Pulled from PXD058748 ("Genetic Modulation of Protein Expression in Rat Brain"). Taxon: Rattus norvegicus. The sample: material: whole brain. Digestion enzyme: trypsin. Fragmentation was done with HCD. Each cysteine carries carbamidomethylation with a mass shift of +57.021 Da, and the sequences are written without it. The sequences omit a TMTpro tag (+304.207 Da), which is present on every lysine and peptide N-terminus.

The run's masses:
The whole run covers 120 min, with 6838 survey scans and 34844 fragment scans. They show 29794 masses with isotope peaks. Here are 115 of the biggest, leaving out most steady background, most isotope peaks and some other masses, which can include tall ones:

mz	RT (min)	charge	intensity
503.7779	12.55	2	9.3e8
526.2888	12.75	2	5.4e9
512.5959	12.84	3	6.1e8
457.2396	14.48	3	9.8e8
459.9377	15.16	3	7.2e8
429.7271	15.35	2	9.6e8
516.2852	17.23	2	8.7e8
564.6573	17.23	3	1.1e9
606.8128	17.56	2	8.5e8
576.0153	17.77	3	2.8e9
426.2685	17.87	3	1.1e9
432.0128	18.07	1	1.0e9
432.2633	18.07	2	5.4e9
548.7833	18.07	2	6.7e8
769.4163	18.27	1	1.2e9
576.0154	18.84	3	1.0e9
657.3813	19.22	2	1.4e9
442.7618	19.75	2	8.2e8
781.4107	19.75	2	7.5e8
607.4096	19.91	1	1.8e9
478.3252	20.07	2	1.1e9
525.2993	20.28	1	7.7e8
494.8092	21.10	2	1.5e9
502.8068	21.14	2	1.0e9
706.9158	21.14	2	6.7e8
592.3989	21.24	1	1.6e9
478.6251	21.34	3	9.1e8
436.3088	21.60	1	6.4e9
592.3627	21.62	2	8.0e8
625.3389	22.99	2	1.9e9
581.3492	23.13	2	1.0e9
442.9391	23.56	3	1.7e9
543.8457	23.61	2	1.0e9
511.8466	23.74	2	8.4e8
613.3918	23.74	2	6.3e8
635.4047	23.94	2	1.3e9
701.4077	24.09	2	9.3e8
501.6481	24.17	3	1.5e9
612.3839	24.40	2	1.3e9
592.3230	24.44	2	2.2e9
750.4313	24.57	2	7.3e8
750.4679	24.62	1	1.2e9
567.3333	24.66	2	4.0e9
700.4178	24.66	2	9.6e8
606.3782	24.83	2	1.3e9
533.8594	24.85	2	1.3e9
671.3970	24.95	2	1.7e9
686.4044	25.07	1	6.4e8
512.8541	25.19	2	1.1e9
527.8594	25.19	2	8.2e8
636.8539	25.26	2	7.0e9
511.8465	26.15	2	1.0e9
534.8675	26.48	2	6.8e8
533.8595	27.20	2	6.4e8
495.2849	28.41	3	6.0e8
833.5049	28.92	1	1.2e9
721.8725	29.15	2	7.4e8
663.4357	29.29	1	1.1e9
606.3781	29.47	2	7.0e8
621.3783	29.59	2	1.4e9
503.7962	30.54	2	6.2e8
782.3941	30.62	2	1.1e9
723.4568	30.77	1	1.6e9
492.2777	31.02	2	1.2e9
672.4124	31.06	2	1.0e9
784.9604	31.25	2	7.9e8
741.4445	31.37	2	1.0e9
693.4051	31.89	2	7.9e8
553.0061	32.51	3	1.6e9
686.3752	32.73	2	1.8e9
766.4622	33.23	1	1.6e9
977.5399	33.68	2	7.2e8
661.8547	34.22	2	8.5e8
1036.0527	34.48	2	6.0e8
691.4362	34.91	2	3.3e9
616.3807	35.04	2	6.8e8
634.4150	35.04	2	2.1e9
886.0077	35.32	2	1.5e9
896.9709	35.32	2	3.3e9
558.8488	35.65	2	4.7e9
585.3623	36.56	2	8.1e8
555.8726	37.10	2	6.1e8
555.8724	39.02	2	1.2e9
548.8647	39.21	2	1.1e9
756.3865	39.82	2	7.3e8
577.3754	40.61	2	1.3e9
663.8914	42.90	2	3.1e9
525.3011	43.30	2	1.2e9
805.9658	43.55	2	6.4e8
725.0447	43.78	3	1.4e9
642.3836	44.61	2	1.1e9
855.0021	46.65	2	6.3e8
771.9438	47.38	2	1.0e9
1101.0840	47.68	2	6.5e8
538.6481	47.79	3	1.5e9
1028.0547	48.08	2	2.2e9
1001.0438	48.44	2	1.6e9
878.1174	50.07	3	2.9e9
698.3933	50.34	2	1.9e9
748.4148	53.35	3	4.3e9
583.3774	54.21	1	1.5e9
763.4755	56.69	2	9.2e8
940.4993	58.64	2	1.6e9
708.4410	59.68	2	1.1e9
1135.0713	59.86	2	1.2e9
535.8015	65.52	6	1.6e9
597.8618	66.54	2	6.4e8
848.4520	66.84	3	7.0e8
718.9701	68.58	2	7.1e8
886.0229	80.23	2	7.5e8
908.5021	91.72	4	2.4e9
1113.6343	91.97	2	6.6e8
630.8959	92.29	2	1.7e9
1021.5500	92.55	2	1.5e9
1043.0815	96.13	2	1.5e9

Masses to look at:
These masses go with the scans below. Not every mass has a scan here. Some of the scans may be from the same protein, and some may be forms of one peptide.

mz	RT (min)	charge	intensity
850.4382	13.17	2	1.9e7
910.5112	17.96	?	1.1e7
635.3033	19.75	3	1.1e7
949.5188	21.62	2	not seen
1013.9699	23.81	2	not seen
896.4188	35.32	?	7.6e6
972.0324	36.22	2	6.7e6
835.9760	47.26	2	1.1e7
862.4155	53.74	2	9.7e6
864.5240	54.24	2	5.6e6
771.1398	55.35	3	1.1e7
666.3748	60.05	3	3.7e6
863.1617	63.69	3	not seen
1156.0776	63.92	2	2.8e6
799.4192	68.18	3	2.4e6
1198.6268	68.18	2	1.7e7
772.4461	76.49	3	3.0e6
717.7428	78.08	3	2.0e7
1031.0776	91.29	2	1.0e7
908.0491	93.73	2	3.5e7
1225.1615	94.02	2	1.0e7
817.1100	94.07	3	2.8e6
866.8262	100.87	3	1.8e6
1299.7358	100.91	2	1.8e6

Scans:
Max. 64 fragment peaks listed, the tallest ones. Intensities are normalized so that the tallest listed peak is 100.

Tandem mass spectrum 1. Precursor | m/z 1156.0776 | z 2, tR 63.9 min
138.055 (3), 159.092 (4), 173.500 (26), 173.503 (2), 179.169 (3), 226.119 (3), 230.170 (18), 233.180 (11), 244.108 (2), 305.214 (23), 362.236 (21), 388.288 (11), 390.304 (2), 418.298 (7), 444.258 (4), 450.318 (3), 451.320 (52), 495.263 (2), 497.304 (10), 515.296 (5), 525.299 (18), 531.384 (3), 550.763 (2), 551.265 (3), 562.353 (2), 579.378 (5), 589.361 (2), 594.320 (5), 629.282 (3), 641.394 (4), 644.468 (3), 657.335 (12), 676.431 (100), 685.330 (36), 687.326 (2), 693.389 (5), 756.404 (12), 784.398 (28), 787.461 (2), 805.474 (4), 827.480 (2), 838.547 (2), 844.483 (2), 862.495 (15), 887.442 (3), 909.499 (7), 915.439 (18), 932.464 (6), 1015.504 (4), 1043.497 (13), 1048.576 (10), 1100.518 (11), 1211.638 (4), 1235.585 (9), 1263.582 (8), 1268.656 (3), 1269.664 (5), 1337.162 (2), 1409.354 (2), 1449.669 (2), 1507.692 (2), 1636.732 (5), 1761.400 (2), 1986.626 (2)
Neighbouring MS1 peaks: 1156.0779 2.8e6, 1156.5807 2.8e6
Peptide: GYCVMQGYWGEPQK, secure
Explained peaks: 159.092 [imm(W)] | 226.119 [internal PQ] | 244.108 [internal WG] | 305.214 [whole tag] | 362.236 [b1+] | 451.320 [y1+] | 497.304 [a2+] | 525.299 [b2+] | 562.353 [y2-NH3+] | 579.378 [y2+] | 657.335 [a3+] | 676.431 [y3+] | 685.330 [b3+] | 756.404 [a4+] | 784.398 [b4+] | 787.461 [y4-H2O+] | 805.474 [y4+] | 844.483 [y5-H2O+] | 862.495 [y5+] | 887.442 [a5+] | 915.439 [b5+] | 1015.504 [a6+] | 1043.497 [b6+] | 1048.576 [y6+] | 1100.518 [b7+] | 1211.638 [y7+] | 1235.585 [a8+] | 1263.582 [b8+] | 1268.656 [y8+] | 1449.669 [b9+]

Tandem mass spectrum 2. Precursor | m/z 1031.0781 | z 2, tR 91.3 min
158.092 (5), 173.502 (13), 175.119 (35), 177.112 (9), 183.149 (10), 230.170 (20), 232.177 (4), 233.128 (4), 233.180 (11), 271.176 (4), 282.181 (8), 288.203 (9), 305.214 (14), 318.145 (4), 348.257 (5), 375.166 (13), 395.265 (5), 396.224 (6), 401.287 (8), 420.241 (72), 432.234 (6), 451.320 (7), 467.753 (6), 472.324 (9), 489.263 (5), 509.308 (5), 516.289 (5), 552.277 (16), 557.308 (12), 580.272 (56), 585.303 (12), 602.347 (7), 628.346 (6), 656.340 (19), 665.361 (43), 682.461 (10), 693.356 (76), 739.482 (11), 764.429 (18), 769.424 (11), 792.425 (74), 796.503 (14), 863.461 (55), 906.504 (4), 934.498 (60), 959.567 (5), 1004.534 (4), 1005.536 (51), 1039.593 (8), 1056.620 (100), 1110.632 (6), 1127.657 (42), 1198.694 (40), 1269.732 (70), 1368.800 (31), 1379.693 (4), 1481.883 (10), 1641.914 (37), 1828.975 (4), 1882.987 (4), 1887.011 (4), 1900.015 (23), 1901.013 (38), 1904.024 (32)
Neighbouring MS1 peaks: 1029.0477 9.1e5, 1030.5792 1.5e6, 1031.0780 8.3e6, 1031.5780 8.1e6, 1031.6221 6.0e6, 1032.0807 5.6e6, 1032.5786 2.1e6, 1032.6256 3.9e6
Peptide: DCLVAAAPYGGPIALLR, secure
Explained peaks: 158.092 [y1-NH3+] | 175.119 [y1+] | 271.176 [y2-NH3+] | 282.181 [internal PIA] | 288.203 [y2+] | 305.214 [whole tag] | 318.145 [internal PYG] | 375.166 [internal PYGG] | 395.265 [internal PIAL] | 401.287 [y3+] | 420.241 [b1+] | 472.324 [y4+] | 552.277 [a2+] | 580.272 [b2+] | 585.303 [internal PYGGPI] | 665.361 [a3+] | 682.461 [y6+] | 693.356 [b3+] | 739.482 [y7+] | 764.429 [a4+] | 792.425 [b4+] | 796.503 [y8+] | 863.461 [b5+] | 906.504 [a6+] | 934.498 [b6+] | 959.567 [y9+] | 1005.536 [b7+] | 1039.593 [y10-NH3+] | 1056.620 [y10+] | 1110.632 [y11-NH3+] | 1127.657 [y11+] | 1198.694 [y12+] | 1269.732 [y13+] | 1368.800 [y14+] | 1379.693 [b11+] | 1481.883 [y15+] | 1641.914 [y16+]

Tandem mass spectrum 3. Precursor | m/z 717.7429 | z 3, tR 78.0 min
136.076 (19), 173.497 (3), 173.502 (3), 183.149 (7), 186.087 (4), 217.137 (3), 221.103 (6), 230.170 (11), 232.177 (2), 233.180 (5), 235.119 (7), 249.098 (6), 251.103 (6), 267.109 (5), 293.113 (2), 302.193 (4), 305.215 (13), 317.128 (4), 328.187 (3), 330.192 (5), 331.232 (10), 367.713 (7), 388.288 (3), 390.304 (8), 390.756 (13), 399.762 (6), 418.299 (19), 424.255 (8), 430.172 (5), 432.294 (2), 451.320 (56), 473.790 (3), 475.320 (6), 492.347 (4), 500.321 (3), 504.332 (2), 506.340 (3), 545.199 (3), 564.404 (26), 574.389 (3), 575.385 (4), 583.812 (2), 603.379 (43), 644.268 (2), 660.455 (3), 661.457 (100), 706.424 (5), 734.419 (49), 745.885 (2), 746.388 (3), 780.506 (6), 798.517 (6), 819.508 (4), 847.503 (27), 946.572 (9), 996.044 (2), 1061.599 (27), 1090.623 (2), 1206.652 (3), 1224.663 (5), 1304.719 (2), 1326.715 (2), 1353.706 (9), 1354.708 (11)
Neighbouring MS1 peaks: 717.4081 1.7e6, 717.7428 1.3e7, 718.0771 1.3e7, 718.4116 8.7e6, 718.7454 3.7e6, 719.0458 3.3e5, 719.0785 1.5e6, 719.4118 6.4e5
Peptide: LGQMIVDYEHPLK, secure
Explained peaks: 136.076 [imm(Y)] | 186.087 [internal GQ] | 235.119 [internal HP] | 249.098 [internal EH-H2O] | 267.109 [internal EH] | 293.113 [internal YE] | 305.215 [whole tag] | 317.128 [internal GQM] | 328.187 [internal IVD] | 331.232 [y3++] | 390.304 [a1+] | 399.762 [y4++] | 418.299 [b1+] | 430.172 [internal YEH] | 451.320 [y1+] | 475.320 [b2+] | 545.199 [internal DYEH] | 564.404 [y2+] | 575.385 [a3+] | 603.379 [b3+] | 661.457 [y3+] | 706.424 [a4+] | 734.419 [b4+] | 745.885 [b10++] | 746.388 [b10++ 13C] | 780.506 [y4-H2O+] | 798.517 [y4+] | 819.508 [a5+] | 847.503 [b5+] | 946.572 [b6+] | 1061.599 [b7+] | 1090.623 [y6+] | 1206.652 [b8-H2O+] | 1224.663 [b8+] | 1304.719 [y8+] | 1353.706 [b9+] | 1354.708 [b9+ 13C]

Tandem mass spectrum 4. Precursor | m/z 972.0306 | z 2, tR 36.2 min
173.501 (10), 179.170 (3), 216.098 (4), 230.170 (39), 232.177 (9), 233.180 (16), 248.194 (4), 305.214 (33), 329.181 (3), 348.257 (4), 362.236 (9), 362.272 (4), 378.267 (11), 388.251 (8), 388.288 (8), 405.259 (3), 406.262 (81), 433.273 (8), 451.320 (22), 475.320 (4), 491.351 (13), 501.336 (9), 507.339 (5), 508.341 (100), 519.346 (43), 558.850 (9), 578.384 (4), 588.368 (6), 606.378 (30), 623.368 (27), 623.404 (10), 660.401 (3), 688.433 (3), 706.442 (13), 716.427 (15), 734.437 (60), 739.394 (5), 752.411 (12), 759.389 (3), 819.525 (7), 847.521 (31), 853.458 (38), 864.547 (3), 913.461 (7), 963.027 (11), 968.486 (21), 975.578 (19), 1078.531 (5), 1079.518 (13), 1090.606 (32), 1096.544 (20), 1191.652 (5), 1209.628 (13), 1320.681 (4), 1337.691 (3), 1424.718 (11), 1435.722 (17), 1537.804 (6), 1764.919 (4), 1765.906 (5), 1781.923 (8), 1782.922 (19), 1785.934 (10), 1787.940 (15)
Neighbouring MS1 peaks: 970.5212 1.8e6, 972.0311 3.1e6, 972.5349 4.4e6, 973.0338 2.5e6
Peptide: TISQIQDTEDGK, secure
Explained peaks: 216.098 [internal SQ] | 305.214 [whole tag] | 329.181 [internal ISQ] | 378.267 [a1+] | 406.262 [b1+] | 451.320 [y1+] | 491.351 [a2+] | 501.336 [b2-H2O+] | 508.341 [y2+] | 519.346 [b2+] | 578.384 [a3+] | 588.368 [b3-H2O+] | 606.378 [b3+] | 623.368 [y3+] | 706.442 [a4+] | 716.427 [b4-H2O+] | 734.437 [b4+] | 752.411 [y4+] | 819.525 [a5+] | 847.521 [b5+] | 853.458 [y5+] | 963.027 [parent-H2O++] | 968.486 [y6+] | 975.578 [b6+] | 1078.531 [y7-H2O+] | 1079.518 [y7-NH3+] | 1090.606 [b7+] | 1096.544 [y7+] | 1191.652 [b8+] | 1209.628 [y8+] | 1337.691 [y9+] | 1424.718 [y10+] | 1435.722 [b10+] | 1537.804 [y11+]

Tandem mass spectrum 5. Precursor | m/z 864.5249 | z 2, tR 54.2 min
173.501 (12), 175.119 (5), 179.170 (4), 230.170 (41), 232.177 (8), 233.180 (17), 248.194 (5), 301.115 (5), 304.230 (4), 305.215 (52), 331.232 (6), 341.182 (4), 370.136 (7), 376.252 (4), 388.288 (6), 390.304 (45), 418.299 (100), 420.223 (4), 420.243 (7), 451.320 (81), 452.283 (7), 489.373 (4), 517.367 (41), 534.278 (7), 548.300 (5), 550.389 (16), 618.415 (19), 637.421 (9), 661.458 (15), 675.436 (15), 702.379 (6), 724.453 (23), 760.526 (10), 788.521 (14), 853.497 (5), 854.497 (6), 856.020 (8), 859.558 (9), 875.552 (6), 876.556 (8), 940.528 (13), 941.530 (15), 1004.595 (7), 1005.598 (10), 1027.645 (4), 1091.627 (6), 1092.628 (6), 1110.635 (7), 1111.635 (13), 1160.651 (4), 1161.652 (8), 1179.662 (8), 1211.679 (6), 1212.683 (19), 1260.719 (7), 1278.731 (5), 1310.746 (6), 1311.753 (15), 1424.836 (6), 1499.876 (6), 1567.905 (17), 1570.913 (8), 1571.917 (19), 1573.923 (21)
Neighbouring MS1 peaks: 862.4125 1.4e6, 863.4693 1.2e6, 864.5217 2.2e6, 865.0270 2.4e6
Peptide: IVTGLSESSVK, secure
Explained peaks: 305.215 [whole tag] | 390.304 [a1+] | 418.299 [b1+] | 451.320 [y1+] | 489.373 [a2+] | 517.367 [b2+] | 550.389 [y2+] | 618.415 [b3+] | 637.421 [y3+] | 675.436 [b4+] | 724.453 [y4+] | 760.526 [a5+] | 788.521 [b5+] | 853.497 [y5+] | 875.552 [b6+] | 940.528 [y6+] | 941.530 [y6+ 13C] | 1004.595 [b7+] | 1091.627 [b8+] | 1092.628 [y8-H2O+] | 1110.635 [y8+] | 1160.651 [b9-H2O+] | 1211.679 [y9+] | 1310.746 [y10+]

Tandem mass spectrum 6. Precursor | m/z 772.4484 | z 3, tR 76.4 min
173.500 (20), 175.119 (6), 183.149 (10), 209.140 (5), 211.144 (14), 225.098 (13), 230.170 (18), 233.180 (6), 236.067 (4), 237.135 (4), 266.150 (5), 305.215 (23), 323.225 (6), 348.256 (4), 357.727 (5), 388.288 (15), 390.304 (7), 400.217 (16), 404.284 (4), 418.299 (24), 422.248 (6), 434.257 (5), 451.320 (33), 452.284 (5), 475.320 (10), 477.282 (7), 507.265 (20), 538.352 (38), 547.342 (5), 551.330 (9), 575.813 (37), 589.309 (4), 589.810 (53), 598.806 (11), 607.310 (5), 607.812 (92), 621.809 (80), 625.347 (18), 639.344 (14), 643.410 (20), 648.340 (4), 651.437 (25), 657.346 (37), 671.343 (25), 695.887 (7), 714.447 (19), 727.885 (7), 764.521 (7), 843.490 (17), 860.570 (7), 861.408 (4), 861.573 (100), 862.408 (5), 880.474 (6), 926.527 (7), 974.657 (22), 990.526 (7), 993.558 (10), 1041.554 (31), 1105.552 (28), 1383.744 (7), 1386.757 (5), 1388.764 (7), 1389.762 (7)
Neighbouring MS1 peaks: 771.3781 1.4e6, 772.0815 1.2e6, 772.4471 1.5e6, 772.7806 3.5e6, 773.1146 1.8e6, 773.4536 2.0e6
Peptide: LGPAAEM(+15.99)DHVIPLLSK, secure
Explained peaks: 183.149 [internal IP-CO] | 209.140 [internal HV-CO] | 211.144 [internal IP] | 237.135 [internal HV] | 305.215 [whole tag] | 390.304 [a1+] | 418.299 [b1+] | 451.320 [y1+] | 475.320 [b2+] | 538.352 [y2+] | 621.809 [b9++] | 643.410 [b4+] | 651.437 [y3+] | 671.343 [b10++] | 714.447 [b5+] | 727.885 [b11++] | 764.521 [y4+] | 843.490 [b6+] | 861.573 [y5+] | 926.527 [b7-CH4SO+] | 974.657 [y6+] | 990.526 [b7+] | 1041.554 [b8-CH4SO+] | 1105.552 [b8+]

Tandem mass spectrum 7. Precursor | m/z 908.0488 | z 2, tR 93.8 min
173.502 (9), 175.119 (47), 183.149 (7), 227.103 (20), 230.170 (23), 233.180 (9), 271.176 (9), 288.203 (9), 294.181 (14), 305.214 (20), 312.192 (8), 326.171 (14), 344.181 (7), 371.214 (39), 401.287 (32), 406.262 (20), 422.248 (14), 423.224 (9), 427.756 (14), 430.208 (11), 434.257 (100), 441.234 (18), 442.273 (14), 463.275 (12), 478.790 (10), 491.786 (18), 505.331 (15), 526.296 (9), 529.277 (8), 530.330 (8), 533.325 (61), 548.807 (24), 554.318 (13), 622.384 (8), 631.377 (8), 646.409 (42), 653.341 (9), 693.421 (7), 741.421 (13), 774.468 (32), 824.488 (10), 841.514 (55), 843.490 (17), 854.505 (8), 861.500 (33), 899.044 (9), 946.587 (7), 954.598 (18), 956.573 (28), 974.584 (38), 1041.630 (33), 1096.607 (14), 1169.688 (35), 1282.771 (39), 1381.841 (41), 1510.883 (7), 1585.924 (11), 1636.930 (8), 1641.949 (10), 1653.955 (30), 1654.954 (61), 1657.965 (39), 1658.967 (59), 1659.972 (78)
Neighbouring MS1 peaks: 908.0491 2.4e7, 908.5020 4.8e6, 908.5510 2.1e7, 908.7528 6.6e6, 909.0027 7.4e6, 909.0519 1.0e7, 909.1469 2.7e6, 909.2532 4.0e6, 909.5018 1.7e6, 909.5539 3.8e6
Peptide: EVLQSLPLTEIIR, secure
Explained peaks: 175.119 [y1+] | 271.176 [y2-NH3+] | 288.203 [y2+] | 294.181 [internal PLT-H2O] | 305.214 [whole tag] | 312.192 [internal PLT] | 326.171 [internal LTE-H2O] | 344.181 [internal LTE] | 401.287 [y3+] | 406.262 [a1+] | 434.257 [b1+] | 441.234 [internal PLTE] | 505.331 [a2+] | 530.330 [y4+] | 533.325 [b2+] | 554.318 [internal PLTEI] | 631.377 [y5+] | 646.409 [b3+] | 774.468 [b4+] | 824.488 [y7-NH3+] | 841.514 [y7+] | 843.490 [b5-H2O+] | 861.500 [b5+] | 899.044 [parent-H2O++] | 946.587 [a6+] | 954.598 [y8+] | 956.573 [b6-H2O+] | 974.584 [b6+] | 1041.630 [y9+] | 1169.688 [y10+] | 1282.771 [y11+] | 1381.841 [y12+]

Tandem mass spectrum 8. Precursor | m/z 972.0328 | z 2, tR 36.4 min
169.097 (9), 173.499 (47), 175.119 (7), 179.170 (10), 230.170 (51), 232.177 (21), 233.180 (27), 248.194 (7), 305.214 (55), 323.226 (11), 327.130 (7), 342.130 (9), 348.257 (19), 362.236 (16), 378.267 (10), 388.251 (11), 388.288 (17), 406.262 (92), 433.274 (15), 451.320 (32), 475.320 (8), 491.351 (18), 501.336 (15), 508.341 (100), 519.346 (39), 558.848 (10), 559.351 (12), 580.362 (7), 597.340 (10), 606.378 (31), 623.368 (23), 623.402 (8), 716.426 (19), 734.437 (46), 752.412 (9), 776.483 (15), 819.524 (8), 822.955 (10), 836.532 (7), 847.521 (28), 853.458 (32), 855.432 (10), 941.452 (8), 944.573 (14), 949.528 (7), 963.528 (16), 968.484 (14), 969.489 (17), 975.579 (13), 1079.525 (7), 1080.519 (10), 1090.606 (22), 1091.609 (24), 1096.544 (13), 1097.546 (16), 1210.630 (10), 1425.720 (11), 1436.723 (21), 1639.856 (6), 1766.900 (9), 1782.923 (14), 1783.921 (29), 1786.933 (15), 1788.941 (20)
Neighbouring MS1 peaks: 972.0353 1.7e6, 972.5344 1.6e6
Same precursor as scan 4 and at about the same time. Recurring here: scan 4's b7+, y1+, y2+, y3+, y4+, y5+, y6+ and y7+.
Peptide: TISQIQDTEDGK, secure
Explained peaks: 305.214 [whole tag] | 378.267 [a1+] | 406.262 [b1+] | 451.320 [y1+] | 491.351 [a2+] | 501.336 [b2-H2O+] | 508.341 [y2+] | 519.346 [b2+] | 606.378 [b3+] | 623.368 [y3+] | 716.426 [b4-H2O+] | 734.437 [b4+] | 752.412 [y4+] | 819.524 [a5+] | 847.521 [b5+] | 853.458 [y5+] | 963.528 [parent-NH3++] | 968.484 [y6+] | 969.489 [y6+ 13C] | 975.579 [b6+] | 1079.525 [y7-NH3+] | 1090.606 [b7+] | 1091.609 [b7+ 13C] | 1096.544 [y7+] | 1097.546 [y7+ 13C]

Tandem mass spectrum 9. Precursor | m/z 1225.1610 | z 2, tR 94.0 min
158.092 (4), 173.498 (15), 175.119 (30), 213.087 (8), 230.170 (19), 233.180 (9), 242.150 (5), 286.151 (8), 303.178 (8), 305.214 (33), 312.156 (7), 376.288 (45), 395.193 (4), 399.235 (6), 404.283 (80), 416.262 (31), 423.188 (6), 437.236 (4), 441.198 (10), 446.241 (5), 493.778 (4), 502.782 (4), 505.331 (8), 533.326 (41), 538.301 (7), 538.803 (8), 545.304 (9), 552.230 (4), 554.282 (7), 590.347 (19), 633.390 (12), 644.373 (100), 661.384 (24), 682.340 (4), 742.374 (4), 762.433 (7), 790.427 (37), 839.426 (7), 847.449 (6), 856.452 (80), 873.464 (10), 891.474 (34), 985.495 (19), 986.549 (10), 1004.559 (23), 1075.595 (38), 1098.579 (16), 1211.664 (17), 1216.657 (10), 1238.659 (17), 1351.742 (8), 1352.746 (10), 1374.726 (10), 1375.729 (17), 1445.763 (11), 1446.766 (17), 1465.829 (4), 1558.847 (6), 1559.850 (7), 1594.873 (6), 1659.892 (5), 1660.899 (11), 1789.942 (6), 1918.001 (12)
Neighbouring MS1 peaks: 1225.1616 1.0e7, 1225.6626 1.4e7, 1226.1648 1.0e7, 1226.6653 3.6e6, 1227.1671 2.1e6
Peptide: VEGAETLAYLIEPDVELQR, secure
Explained peaks: 158.092 [y1-NH3+] | 175.119 [y1+] | 213.087 [internal PD] | 242.150 [internal LQ] | 286.151 [y2-NH3+] | 303.178 [y2+] | 305.214 [whole tag] | 312.156 [internal PDV] | 376.288 [a1+] | 399.235 [y3-NH3+] | 404.283 [b1+] | 416.262 [y3+] | 441.198 [internal EPDV] | 505.331 [a2+] | 533.326 [b2+] | 545.304 [y4+] | 554.282 [internal PDVEL] | 590.347 [b3+] | 633.390 [a4+] | 644.373 [y5+] | 661.384 [b4+] | 682.340 [internal PDVELQ] | 742.374 [y6-NH3+] | 762.433 [a5+] | 790.427 [b5+] | 839.426 [y7-NH3+] | 856.452 [y7+] | 873.464 [b6-H2O+] | 891.474 [b6+] | 985.495 [y8+] | 986.549 [b7-H2O+] | 1004.559 [b7+] | 1075.595 [b8+] | 1098.579 [y9+] | 1211.664 [y10+] | 1216.657 [parent-NH3++] | 1238.659 [b9+] | 1351.742 [b10+] | 1352.746 [b10+ 13C] | 1374.726 [y11+] | 1375.729 [y11+ 13C] | 1445.763 [y12+] | 1446.766 [y12+ 13C] | 1558.847 [y13+] | 1559.850 [y13+ 13C] | 1659.892 [y14+]

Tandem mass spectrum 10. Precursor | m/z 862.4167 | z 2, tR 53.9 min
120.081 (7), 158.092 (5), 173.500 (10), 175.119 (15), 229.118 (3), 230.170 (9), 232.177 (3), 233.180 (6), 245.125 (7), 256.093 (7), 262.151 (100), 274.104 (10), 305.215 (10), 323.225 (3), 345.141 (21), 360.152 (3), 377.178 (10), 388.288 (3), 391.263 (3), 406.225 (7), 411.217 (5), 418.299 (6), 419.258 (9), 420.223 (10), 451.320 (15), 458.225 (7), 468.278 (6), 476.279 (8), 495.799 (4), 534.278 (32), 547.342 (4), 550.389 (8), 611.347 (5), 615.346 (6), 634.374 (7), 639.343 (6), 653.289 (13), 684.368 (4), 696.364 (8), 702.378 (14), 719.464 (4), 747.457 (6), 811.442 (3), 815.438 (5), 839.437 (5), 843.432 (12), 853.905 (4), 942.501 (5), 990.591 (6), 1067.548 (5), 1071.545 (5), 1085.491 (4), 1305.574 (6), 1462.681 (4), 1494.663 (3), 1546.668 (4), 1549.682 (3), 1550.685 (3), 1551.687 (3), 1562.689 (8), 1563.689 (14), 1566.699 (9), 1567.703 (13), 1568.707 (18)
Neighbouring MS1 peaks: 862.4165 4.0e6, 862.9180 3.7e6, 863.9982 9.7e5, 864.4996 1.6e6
Peptide: NGYGFVEFEDSR, secure
Explained peaks: 120.081 [imm(F)] | 158.092 [y1-NH3+] | 175.119 [y1+] | 229.118 [internal VE] | 245.125 [y2-NH3+] | 262.151 [y2+] | 305.215 [whole tag] | 360.152 [y3-NH3+] | 377.178 [y3+] | 391.263 [a1+] | 419.258 [b1+] | 476.279 [b2+] | 611.347 [a3+] | 639.343 [b3+] | 653.289 [y5+] | 696.364 [b4+] | 815.438 [a5+] | 843.432 [b5+] | 853.905 [parent-NH3++] | 942.501 [b6+] | 1071.545 [b7+] | 1085.491 [y9+] | 1305.574 [y11+] | 1462.681 [b10+]

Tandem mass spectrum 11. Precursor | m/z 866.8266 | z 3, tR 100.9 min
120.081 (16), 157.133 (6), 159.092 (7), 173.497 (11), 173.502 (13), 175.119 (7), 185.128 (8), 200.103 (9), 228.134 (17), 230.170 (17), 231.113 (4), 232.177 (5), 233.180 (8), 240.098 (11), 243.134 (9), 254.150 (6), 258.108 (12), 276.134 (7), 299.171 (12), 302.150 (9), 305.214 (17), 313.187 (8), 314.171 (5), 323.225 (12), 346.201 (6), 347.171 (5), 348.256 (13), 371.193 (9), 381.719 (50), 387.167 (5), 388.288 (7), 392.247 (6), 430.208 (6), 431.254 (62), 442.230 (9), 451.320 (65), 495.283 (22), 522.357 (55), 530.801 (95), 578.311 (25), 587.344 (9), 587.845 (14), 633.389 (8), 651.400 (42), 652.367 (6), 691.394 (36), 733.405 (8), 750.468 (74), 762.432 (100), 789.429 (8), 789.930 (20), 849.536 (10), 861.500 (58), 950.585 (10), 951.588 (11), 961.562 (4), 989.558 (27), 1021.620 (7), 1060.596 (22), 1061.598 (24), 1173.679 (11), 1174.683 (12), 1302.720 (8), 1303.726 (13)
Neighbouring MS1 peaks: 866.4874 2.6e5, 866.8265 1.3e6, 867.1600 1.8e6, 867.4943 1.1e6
Peptide: SGELAVQALEQFATVVEAK, secure
Explained peaks: 120.081 [imm(F)] | 157.133 [internal LA-CO] | 185.128 [internal LA] | 200.103 [internal QA] | 228.134 [internal VQ] | 240.098 [internal EQ-H2O] | 243.134 [internal EL] | 258.108 [internal EQ] | 276.134 [internal QF] | 299.171 [internal AVQ] | 305.214 [whole tag] | 313.187 [internal QAL] | 314.171 [internal ELA] | 347.171 [internal QFA] | 371.193 [internal LEQ] | 392.247 [b1+] | 431.254 [b2-H2O+] | 442.230 [internal QALE] | 451.320 [y1+] | 522.357 [y2+] | 578.311 [b3+] | 633.389 [y3-H2O+] | 651.400 [y3+] | 691.394 [b4+] | 750.468 [y4+] | 762.432 [b5+] | 849.536 [y5+] | 861.500 [b6+] | 950.585 [y6+] | 951.588 [y6+ 13C] | 961.562 [a7+] | 989.558 [b7+] | 1021.620 [y7+] | 1060.596 [b8+] | 1061.598 [b8+ 13C] | 1173.679 [b9+] | 1174.683 [b9+ 13C] | 1302.720 [b10+]

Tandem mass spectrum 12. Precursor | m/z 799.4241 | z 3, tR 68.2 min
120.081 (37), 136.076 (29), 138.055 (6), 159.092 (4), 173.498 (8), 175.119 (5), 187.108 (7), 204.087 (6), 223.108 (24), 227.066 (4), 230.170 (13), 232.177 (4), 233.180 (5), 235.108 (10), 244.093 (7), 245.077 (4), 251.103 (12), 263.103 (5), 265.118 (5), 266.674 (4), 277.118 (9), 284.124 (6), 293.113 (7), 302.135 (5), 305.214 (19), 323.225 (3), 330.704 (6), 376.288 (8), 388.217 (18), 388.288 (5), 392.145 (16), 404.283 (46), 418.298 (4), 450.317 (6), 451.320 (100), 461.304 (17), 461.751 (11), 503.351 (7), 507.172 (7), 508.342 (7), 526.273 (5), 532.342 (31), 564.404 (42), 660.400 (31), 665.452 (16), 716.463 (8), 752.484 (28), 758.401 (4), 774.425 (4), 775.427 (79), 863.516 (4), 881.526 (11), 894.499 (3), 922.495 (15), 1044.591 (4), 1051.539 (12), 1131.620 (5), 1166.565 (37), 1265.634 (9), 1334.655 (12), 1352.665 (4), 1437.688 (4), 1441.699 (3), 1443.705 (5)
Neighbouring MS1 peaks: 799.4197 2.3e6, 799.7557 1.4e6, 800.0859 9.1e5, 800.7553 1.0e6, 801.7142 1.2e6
Peptide: VGAQDFEDVSYESTLK, secure
Explained peaks: 120.081 [imm(F)] | 136.076 [imm(Y)] | 187.108 [internal VS] | 223.108 [internal SY-CO] | 227.066 [internal ED-H2O] | 235.108 [internal DF-CO] | 244.093 [internal QD] | 245.077 [internal ED] | 251.103 [internal SY] | 263.103 [internal DF] | 265.118 [internal YE-CO] | 277.118 [internal FE] | 284.124 [internal DVS-H2O] | 293.113 [internal YE] | 302.135 [internal DVS] | 305.214 [whole tag] | 376.288 [a1+] | 392.145 [internal DFE] | 404.283 [b1+] | 451.320 [y1+] | 461.304 [b2+] | 507.172 [internal DFED] | 532.342 [b3+] | 564.404 [y2+] | 660.400 [b4+] | 665.452 [y3+] | 752.484 [y4+] | 758.401 [b5-NH3+] | 775.427 [b5+] | 863.516 [y5-H2O+] | 881.526 [y5+] | 894.499 [a6+] | 922.495 [b6+] | 1044.591 [y6+] | 1051.539 [b7+] | 1131.620 [y7+] | 1166.565 [b8+] | 1265.634 [b9+] | 1334.655 [b10-H2O+] | 1352.665 [b10+]

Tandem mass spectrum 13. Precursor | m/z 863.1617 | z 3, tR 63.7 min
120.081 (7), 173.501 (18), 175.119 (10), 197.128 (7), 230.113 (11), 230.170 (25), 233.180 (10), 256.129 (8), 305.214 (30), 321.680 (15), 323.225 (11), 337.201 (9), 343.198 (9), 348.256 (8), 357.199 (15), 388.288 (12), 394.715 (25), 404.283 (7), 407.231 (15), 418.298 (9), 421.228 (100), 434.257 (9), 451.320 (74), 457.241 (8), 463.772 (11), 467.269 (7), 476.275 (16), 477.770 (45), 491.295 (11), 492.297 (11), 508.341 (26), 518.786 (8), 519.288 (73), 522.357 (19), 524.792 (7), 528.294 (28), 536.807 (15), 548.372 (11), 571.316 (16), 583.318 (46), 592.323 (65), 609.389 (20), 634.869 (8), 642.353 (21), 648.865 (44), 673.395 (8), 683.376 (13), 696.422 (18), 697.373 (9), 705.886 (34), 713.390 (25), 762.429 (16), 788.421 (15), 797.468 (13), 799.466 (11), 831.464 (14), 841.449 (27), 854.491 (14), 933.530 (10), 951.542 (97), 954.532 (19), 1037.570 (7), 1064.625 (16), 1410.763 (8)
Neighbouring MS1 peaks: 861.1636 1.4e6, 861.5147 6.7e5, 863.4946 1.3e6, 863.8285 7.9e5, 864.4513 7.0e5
Peptide: EHAAQLTQLNILPGTSTGK, secure
Explained peaks: 230.113 [internal TQ] | 256.129 [internal PGT] | 305.214 [whole tag] | 321.680 [b3++] | 343.198 [internal QLT] | 357.199 [b4++] | 421.228 [b5++] | 434.257 [b1+] | 451.320 [y1+] | 457.241 [internal TQLN] | 467.269 [y7-H2O++] | 476.275 [y7++] | 477.770 [b6++] | 508.341 [y2+] | 519.288 [b7-H2O++] | 528.294 [b7++] | 571.316 [b2+] | 583.318 [b8-H2O++] | 592.323 [b8++] | 609.389 [y3+] | 642.353 [b3+] | 648.865 [b9++] | 696.422 [y4+] | 697.373 [b10-NH3++] | 705.886 [b10++] | 713.390 [b4+] | 762.429 [b11++] | 797.468 [y5+] | 841.449 [b5+] | 854.491 [y6+] | 933.530 [y7-H2O+] | 951.542 [y7+] | 954.532 [b6+] | 1037.570 [b7-H2O+] | 1064.625 [y8+] | 1410.763 [b10+]

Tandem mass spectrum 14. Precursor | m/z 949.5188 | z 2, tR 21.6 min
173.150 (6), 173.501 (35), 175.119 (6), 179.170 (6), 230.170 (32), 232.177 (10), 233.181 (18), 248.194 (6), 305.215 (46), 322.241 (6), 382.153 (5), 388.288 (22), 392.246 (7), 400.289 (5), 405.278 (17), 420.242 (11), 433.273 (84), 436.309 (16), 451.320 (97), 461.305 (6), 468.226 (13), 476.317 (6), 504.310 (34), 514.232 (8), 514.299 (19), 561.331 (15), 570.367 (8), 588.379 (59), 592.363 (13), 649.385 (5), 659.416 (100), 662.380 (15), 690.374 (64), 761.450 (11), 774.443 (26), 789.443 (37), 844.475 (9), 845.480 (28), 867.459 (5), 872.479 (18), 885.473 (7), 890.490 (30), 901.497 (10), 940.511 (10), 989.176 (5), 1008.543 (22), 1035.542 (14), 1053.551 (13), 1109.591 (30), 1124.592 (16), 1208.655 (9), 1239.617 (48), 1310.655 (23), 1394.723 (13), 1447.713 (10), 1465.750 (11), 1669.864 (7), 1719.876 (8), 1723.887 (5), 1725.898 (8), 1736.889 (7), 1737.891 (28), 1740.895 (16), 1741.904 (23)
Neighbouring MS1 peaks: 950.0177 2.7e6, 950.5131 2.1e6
Peptide: QAGEVTYADAHK, secure
Explained peaks: 305.215 [whole tag] | 405.278 [a1+] | 433.273 [b1+] | 451.320 [y1+] | 476.317 [a2+] | 504.310 [b2+] | 561.331 [b3+] | 570.367 [y2-H2O+] | 588.379 [y2+] | 659.416 [y3+] | 662.380 [a4+] | 690.374 [b4+] | 761.450 [a5+] | 774.443 [y4+] | 789.443 [b5+] | 845.480 [y5+] | 872.479 [b6-H2O+] | 890.490 [b6+] | 940.511 [parent-H2O++] | 1008.543 [y6+] | 1035.542 [b7-H2O+] | 1053.551 [b7+] | 1109.591 [y7+] | 1124.592 [b8+] | 1208.655 [y8+] | 1239.617 [b9+] | 1310.655 [b10+] | 1394.723 [y10+] | 1447.713 [b11+] | 1465.750 [y11+]

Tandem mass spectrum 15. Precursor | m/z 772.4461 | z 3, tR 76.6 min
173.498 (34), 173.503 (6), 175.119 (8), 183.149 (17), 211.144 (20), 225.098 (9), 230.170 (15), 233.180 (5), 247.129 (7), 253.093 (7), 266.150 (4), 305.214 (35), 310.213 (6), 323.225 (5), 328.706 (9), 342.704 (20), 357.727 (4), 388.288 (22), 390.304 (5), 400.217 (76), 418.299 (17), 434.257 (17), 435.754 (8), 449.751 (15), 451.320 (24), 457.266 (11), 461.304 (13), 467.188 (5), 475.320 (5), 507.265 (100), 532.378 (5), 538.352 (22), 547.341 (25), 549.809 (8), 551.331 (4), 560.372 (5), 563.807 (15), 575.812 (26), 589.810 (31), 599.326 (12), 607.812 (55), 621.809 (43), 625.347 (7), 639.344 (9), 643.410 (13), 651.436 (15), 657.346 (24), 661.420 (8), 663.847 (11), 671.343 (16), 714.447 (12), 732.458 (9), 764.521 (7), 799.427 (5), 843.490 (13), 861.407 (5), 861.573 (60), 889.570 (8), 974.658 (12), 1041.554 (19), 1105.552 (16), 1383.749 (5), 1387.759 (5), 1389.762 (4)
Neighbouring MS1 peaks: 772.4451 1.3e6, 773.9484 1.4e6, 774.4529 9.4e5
Same precursor as scan 6 and at about the same time. The peaks in common include that scan's b9++, b10++, y1+, y2+, y3+, y4+, y5+ and y6+.
Peptide: LGPAAEM(+15.99)DHVIPLLSK, secure
Explained peaks: 305.214 [whole tag] | 310.213 [internal VIP] | 390.304 [a1+] | 418.299 [b1+] | 451.320 [y1+] | 475.320 [b2+] | 538.352 [y2+] | 621.809 [b9++] | 643.410 [b4+] | 651.436 [y3+] | 671.343 [b10++] | 714.447 [b5+] | 764.521 [y4+] | 843.490 [b6+] | 861.573 [y5+] | 974.658 [y6+] | 1041.554 [b8-CH4SO+] | 1105.552 [b8+]

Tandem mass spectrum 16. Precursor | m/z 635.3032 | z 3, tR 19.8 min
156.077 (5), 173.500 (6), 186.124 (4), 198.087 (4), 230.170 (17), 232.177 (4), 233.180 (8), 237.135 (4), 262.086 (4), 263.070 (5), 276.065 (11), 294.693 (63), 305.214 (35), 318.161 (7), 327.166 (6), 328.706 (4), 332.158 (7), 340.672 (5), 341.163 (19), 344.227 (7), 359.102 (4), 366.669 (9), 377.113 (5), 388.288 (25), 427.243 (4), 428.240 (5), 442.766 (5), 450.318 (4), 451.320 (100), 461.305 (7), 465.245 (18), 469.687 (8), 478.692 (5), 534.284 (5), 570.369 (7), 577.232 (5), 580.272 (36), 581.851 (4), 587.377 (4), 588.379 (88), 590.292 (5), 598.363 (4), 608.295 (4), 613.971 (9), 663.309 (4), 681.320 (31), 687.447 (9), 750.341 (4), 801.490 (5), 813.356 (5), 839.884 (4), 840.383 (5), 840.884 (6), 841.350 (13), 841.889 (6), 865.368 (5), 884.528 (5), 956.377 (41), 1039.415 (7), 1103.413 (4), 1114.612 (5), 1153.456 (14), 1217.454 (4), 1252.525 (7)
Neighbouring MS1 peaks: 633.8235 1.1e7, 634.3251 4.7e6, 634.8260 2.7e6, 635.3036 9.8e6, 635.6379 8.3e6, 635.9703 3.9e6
Peptide: CDTCDM(+15.99)NVHK, secure
Explained peaks: 237.135 [internal VH] | 262.086 [internal TC] | 263.070 [internal DM(+15.99)] | 276.065 [internal CD] | 294.693 [y2++] | 305.214 [whole tag] | 344.227 [y3++] | 359.102 [internal DTC-H2O] | 377.113 [internal DTC] | 451.320 [y1+] | 465.245 [b1+] | 570.369 [y2-H2O+] | 580.272 [b2+] | 588.379 [y2+] | 613.971 [parent-CH4SO+++] | 663.309 [b3-H2O+] | 681.320 [b3+] | 687.447 [y3+] | 801.490 [y4+] | 813.356 [a4+] | 841.350 [b4+] | 884.528 [y5-CH4SO+] | 956.377 [b5+] | 1039.415 [b6-CH4SO+] | 1103.413 [b6+] | 1153.456 [b7-CH4SO+] | 1217.454 [b7+] | 1252.525 [b8-CH4SO+]

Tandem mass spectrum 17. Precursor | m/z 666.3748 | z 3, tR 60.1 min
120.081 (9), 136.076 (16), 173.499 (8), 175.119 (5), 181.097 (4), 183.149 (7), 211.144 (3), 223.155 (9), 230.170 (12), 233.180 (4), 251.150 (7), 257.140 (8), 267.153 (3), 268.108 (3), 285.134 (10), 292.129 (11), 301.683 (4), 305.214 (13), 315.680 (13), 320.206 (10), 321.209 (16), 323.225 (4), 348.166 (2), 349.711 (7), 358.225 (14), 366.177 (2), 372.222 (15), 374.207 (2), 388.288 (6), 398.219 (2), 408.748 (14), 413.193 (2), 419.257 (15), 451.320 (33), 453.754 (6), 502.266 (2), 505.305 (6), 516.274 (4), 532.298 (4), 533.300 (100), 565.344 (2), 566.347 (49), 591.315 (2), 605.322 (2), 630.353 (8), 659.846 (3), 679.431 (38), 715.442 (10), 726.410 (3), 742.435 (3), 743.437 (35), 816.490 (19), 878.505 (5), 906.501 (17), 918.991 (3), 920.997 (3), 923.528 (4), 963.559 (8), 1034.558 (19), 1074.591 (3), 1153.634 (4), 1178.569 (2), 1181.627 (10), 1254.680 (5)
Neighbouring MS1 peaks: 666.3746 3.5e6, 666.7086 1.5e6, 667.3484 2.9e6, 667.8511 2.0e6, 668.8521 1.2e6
Peptide: NNPIYQFHIDK, secure
Explained peaks: 120.081 [imm(F)] | 136.076 [imm(Y)] | 183.149 [internal PI-CO] | 211.144 [internal PI] | 223.155 [internal HI-CO] | 251.150 [internal HI] | 257.140 [internal FH-CO] | 285.134 [internal FH] | 292.129 [internal YQ] | 305.214 [whole tag] | 366.177 [internal HID] | 374.207 [internal PIY] | 398.219 [internal FHI] | 408.748 [y4++] | 413.193 [internal QFH] | 419.257 [b1+] | 451.320 [y1+] | 502.266 [internal PIYQ] | 505.305 [a2+] | 516.274 [b2-NH3+] | 533.300 [b2+] | 566.347 [y2+] | 630.353 [b3+] | 659.846 [b8++] | 679.431 [y3+] | 715.442 [a4+] | 726.410 [b4-NH3+] | 743.437 [b4+] | 816.490 [y4+] | 878.505 [a5+] | 906.501 [b5+] | 963.559 [y5+] | 1034.558 [b6+] | 1074.591 [y6-NH3+] | 1153.634 [a7+] | 1181.627 [b7+] | 1254.680 [y7+]

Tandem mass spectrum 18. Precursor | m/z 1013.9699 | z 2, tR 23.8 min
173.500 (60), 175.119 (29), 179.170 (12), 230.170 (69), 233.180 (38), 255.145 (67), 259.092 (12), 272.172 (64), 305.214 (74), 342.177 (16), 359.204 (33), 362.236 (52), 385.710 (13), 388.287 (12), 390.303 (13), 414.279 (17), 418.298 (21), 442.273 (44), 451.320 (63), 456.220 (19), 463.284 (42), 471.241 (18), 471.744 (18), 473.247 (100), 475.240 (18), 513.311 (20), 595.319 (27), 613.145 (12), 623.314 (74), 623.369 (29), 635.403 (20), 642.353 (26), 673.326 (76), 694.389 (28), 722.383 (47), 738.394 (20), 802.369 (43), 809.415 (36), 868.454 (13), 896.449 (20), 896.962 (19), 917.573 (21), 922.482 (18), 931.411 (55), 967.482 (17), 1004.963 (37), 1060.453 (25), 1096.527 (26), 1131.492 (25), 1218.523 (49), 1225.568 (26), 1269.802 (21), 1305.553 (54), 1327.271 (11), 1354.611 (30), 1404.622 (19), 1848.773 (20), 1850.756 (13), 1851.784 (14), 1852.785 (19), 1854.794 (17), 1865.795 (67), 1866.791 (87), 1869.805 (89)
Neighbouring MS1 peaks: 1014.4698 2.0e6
Peptide: GTCVSSAEEEAENSPR, secure
Explained peaks: 175.119 [y1+] | 255.145 [y2-NH3+] | 259.092 [internal EE] | 272.172 [y2+] | 305.214 [whole tag] | 342.177 [y3-NH3+] | 359.204 [y3+] | 362.236 [b1+] | 456.220 [y4-NH3+] | 463.284 [b2+] | 473.247 [y4+] | 595.319 [a3+] | 623.314 [b3+] | 673.326 [y6+] | 694.389 [a4+] | 722.383 [b4+] | 802.369 [y7+] | 809.415 [b5+] | 868.454 [a6+] | 896.449 [b6+] | 931.411 [y8+] | 967.482 [b7+] | 1004.963 [parent-H2O++] | 1060.453 [y9+] | 1096.527 [b8+] | 1131.492 [y10+] | 1218.523 [y11+] | 1225.568 [b9+] | 1305.553 [y12+] | 1354.611 [b10+] | 1404.622 [y13+]

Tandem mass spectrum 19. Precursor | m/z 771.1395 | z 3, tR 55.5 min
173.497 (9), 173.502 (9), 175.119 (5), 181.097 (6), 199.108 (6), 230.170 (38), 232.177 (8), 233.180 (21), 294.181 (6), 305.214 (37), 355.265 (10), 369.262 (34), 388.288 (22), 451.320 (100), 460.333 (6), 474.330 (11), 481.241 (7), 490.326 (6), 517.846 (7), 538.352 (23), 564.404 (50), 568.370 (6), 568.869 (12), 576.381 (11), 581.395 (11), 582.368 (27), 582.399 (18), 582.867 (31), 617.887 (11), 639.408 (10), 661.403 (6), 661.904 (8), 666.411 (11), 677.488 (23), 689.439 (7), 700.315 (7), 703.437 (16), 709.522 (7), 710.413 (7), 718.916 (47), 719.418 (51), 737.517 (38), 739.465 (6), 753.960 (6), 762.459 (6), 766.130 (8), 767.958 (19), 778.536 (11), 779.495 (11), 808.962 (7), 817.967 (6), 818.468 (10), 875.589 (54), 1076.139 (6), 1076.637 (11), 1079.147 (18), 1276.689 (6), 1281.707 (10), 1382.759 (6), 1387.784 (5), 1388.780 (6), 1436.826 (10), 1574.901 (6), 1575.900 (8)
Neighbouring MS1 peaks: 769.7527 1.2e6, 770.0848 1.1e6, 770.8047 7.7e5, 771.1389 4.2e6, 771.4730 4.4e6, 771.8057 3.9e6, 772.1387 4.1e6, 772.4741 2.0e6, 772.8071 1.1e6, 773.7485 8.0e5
Peptide: KPLSEASDPTLLK, secure
Explained peaks: 181.097 [internal PT-H2O] | 199.108 [internal PT] | 305.214 [whole tag] | 369.262 [b1++] | 451.320 [y1+] | 474.330 [b3++] | 517.846 [b4++] | 564.404 [y2+] | 582.368 [b5++] | 582.867 [b5++ 13C] | 617.887 [b6++] | 661.403 [b7++] | 661.904 [b7++ 13C] | 677.488 [y3+] | 709.522 [a1+] | 718.916 [b8++] | 719.418 [b8++ 13C] | 737.517 [b1+] | 778.536 [y4+] | 808.962 [b10-H2O++] | 817.967 [b10++] | 818.468 [b10++ 13C] | 875.589 [y5+] | 1436.826 [b8+] | 1574.901 [y12+] | 1575.900 [y12+ 13C]

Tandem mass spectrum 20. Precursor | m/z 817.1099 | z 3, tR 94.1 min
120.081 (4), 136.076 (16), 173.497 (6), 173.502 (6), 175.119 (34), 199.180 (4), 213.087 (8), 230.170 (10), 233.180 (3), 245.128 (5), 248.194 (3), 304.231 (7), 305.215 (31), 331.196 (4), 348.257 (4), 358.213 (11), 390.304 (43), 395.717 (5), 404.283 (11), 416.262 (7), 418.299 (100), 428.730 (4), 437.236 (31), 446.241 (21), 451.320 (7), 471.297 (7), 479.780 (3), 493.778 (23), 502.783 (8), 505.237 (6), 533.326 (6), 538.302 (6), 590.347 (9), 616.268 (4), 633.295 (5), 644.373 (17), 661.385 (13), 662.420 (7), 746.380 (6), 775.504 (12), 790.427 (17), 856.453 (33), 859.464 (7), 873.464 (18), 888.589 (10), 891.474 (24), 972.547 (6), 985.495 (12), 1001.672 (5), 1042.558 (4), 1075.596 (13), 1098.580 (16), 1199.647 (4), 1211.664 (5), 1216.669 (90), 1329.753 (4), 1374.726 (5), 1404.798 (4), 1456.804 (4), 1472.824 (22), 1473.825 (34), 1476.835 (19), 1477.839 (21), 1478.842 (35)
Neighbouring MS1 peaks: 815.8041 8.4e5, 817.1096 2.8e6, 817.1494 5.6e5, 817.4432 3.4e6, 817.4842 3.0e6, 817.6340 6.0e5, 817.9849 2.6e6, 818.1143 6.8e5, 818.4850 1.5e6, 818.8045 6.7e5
The same neutral mass as scan 9, in a different charge state and at about the same time. The peaks in common include that scan's y1+, y3+, y5+, y7+, y8+, y9+, y10+ and y11+.
Peptide: VEGAETLAYLIEPDVELQR, secure
Explained peaks: 136.076 [imm(Y)] | 175.119 [y1+] | 305.215 [whole tag] | 404.283 [b1+] | 416.262 [y3+] | 428.730 [y7++] | 533.326 [b2+] | 590.347 [b3+] | 644.373 [y5+] | 661.385 [b4+] | 790.427 [b5+] | 856.453 [y7+] | 873.464 [b6-H2O+] | 891.474 [b6+] | 985.495 [y8+] | 1075.596 [b8+] | 1098.580 [y9+] | 1211.664 [y10+] | 1374.726 [y11+]

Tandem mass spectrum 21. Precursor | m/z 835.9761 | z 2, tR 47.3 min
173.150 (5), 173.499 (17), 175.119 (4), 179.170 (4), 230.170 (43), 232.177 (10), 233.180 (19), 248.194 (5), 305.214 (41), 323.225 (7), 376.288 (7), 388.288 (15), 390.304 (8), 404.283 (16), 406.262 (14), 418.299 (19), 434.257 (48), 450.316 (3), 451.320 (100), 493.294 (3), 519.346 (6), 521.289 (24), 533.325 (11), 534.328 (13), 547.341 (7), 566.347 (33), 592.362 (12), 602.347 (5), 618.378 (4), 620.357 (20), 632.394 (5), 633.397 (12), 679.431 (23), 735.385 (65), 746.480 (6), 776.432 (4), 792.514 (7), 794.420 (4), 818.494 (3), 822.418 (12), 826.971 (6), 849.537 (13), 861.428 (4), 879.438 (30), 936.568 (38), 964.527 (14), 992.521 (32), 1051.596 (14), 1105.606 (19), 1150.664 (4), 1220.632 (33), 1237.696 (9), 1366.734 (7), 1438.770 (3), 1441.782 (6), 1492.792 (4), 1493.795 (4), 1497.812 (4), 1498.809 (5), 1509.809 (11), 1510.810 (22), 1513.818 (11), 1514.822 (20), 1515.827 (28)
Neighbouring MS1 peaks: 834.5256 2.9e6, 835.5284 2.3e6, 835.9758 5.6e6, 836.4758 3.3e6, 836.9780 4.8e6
Peptide: ESVDSGLLDK, secure
Explained peaks: 305.214 [whole tag] | 406.262 [a1+] | 434.257 [b1+] | 451.320 [y1+] | 493.294 [a2+] | 521.289 [b2+] | 566.347 [y2+] | 592.362 [a3+] | 602.347 [b3-H2O+] | 620.357 [b3+] | 679.431 [y3+] | 735.385 [b4+] | 792.514 [y4+] | 794.420 [a5+] | 822.418 [b5+] | 826.971 [parent-H2O++] | 849.537 [y5+] | 861.428 [b6-H2O+] | 879.438 [b6+] | 936.568 [y6+] | 964.527 [a7+] | 992.521 [b7+] | 1051.596 [y7+] | 1105.606 [b8+] | 1150.664 [y8+] | 1220.632 [b9+] | 1237.696 [y9+]

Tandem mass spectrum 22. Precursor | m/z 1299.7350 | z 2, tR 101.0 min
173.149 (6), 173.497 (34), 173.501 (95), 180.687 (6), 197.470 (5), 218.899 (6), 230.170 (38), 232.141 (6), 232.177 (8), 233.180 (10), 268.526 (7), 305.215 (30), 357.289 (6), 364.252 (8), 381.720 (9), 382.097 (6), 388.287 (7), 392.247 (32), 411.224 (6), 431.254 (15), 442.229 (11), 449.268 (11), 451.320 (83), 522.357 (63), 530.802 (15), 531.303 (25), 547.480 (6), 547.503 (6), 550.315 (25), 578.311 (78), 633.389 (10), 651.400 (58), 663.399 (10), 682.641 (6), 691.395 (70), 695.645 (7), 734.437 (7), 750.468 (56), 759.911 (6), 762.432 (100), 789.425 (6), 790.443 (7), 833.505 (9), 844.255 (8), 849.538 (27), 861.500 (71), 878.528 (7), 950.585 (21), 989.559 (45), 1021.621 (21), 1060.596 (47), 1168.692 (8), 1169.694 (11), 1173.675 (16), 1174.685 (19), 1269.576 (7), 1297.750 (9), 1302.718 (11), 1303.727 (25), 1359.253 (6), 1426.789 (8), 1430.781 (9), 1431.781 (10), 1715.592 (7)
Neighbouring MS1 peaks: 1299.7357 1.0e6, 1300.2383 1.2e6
Same neutral mass as scan 11, in a different charge state and at about the same time. The peaks in common include that scan's b10+, y1+, y2+, y3+, y4+, y5+, y6+ and y7+.
Peptide: SGELAVQALEQFATVVEAK, secure
Explained peaks: 305.215 [whole tag] | 364.252 [a1+] | 392.247 [b1+] | 431.254 [b2-H2O+] | 442.229 [internal QALE] | 449.268 [b2+] | 451.320 [y1+] | 522.357 [y2+] | 550.315 [a3+] | 578.311 [b3+] | 633.389 [y3-H2O+] | 651.400 [y3+] | 663.399 [a4+] | 691.395 [b4+] | 734.437 [a5+] | 750.468 [y4+] | 762.432 [b5+] | 833.505 [a6+] | 849.538 [y5+] | 861.500 [b6+] | 950.585 [y6+] | 989.559 [b7+] | 1021.621 [y7+] | 1060.596 [b8+] | 1168.692 [y8+] | 1169.694 [y8+ 13C] | 1173.675 [b9+] | 1174.685 [b9+ 13C] | 1302.718 [b10+] | 1430.781 [b11+] | 1431.781 [b11+ 13C]

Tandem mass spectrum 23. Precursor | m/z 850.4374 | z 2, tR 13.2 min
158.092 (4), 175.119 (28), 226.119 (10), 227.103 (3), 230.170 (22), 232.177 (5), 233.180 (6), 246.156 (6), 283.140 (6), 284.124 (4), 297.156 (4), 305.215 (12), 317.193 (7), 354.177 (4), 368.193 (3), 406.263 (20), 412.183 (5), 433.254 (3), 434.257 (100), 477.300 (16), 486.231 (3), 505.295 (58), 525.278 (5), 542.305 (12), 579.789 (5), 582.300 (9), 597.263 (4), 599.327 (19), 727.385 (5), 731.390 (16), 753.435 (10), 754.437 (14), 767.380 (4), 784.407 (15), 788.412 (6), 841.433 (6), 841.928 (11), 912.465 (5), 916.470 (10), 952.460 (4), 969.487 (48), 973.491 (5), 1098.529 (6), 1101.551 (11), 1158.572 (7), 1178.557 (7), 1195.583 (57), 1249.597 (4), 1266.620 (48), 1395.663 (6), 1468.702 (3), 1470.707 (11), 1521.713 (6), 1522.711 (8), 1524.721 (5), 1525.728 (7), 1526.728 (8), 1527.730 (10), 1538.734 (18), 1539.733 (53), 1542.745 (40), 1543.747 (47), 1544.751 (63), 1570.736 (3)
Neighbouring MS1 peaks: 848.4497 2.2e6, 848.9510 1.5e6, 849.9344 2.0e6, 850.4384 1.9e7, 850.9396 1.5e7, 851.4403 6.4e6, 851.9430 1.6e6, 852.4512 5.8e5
Peptide: EAPEGQGQGPQAAR, secure
Explained peaks: 158.092 [y1-NH3+] | 175.119 [y1+] | 226.119 [internal PQ] | 227.103 [internal PE] | 246.156 [y2+] | 283.140 [internal QGP] | 284.124 [internal PEG] | 297.156 [internal PQA] | 305.215 [whole tag] | 317.193 [y3+] | 354.177 [internal GPQA] | 368.193 [internal PQAA] | 406.263 [a1+] | 412.183 [internal PEGQ] | 434.257 [b1+] | 477.300 [a2+] | 505.295 [b2+] | 525.278 [y5-NH3+] | 542.305 [y5+] | 582.300 [y6-NH3+] | 597.263 [internal PEGQGQ] | 599.327 [y6+] | 727.385 [y7+] | 731.390 [b4+] | 767.380 [y8-NH3+] | 784.407 [y8+] | 788.412 [b5+] | 841.433 [parent-H2O++] | 841.928 [parent-NH3++] | 912.465 [y9+] | 916.470 [b6+] | 952.460 [y10-NH3+] | 969.487 [y10+] | 973.491 [b7+] | 1098.529 [y11+] | 1101.551 [b8+] | 1158.572 [b9+] | 1178.557 [y12-NH3+] | 1195.583 [y12+] | 1249.597 [y13-NH3+] | 1266.620 [y13+]

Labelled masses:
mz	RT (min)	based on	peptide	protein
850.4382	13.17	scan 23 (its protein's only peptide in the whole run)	EAPEGQGQGPQAAR	Ppp1r12c (rests on one peptide)
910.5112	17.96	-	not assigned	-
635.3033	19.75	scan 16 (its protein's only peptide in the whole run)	CDTCDM(+15.99)NVHK	Prkca (rests on one peptide)
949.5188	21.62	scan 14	QAGEVTYADAHK	Srsf6
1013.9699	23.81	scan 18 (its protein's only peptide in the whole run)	GTCVSSAEEEAENSPR	Epha7 (rests on one peptide)
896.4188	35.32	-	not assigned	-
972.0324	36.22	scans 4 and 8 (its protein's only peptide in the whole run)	TISQIQDTEDGK	Emcn (rests on one peptide)
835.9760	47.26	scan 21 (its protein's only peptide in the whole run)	ESVDSGLLDK	Snx19 (rests on one peptide)
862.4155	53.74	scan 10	NGYGFVEFEDSR	Srsf6
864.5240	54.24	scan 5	IVTGLSESSVK	Armc8
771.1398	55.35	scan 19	KPLSEASDPTLLK	Gfm2
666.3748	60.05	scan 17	NNPIYQFHIDK	Capn7
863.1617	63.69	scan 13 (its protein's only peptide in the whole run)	EHAAQLTQLNILPGTSTGK	Arx (rests on one peptide)
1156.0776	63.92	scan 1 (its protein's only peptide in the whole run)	GYCVMQGYWGEPQK	Acsf2 (rests on one peptide)
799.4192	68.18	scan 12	VGAQDFEDVSYESTLK	Thop1
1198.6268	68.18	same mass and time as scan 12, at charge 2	VGAQDFEDVSYESTLK	Thop1
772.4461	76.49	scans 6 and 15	LGPAAEM(+15.99)DHVIPLLSK	Kalrn
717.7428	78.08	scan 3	LGQMIVDYEHPLK	Nckap1
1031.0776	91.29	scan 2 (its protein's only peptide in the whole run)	DCLVAAAPYGGPIALLR	Vps16 (rests on one peptide)
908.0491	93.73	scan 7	EVLQSLPLTEIIR	Stat2
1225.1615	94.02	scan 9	VEGAETLAYLIEPDVELQR	Armc8
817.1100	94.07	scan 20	VEGAETLAYLIEPDVELQR	Armc8
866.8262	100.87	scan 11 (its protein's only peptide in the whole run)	SGELAVQALEQFATVVEAK	Acadvl (rests on one peptide)
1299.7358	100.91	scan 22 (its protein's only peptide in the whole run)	SGELAVQALEQFATVVEAK	Acadvl (rests on one peptide)

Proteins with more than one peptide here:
- Scans 5, 9 and 20: 2 peptides of Armadillo repeat-containing protein 8 (Armc8, F1M943). These scans cover residues 298-316 and 389-399 of its 673 residues.
- Scans 10 and 14: 2 peptides of Serine/arginine-rich splicing factor 6 (Srsf6, G3V6S8). These scans cover residues 35-46 and 132-143 of its 339 residues.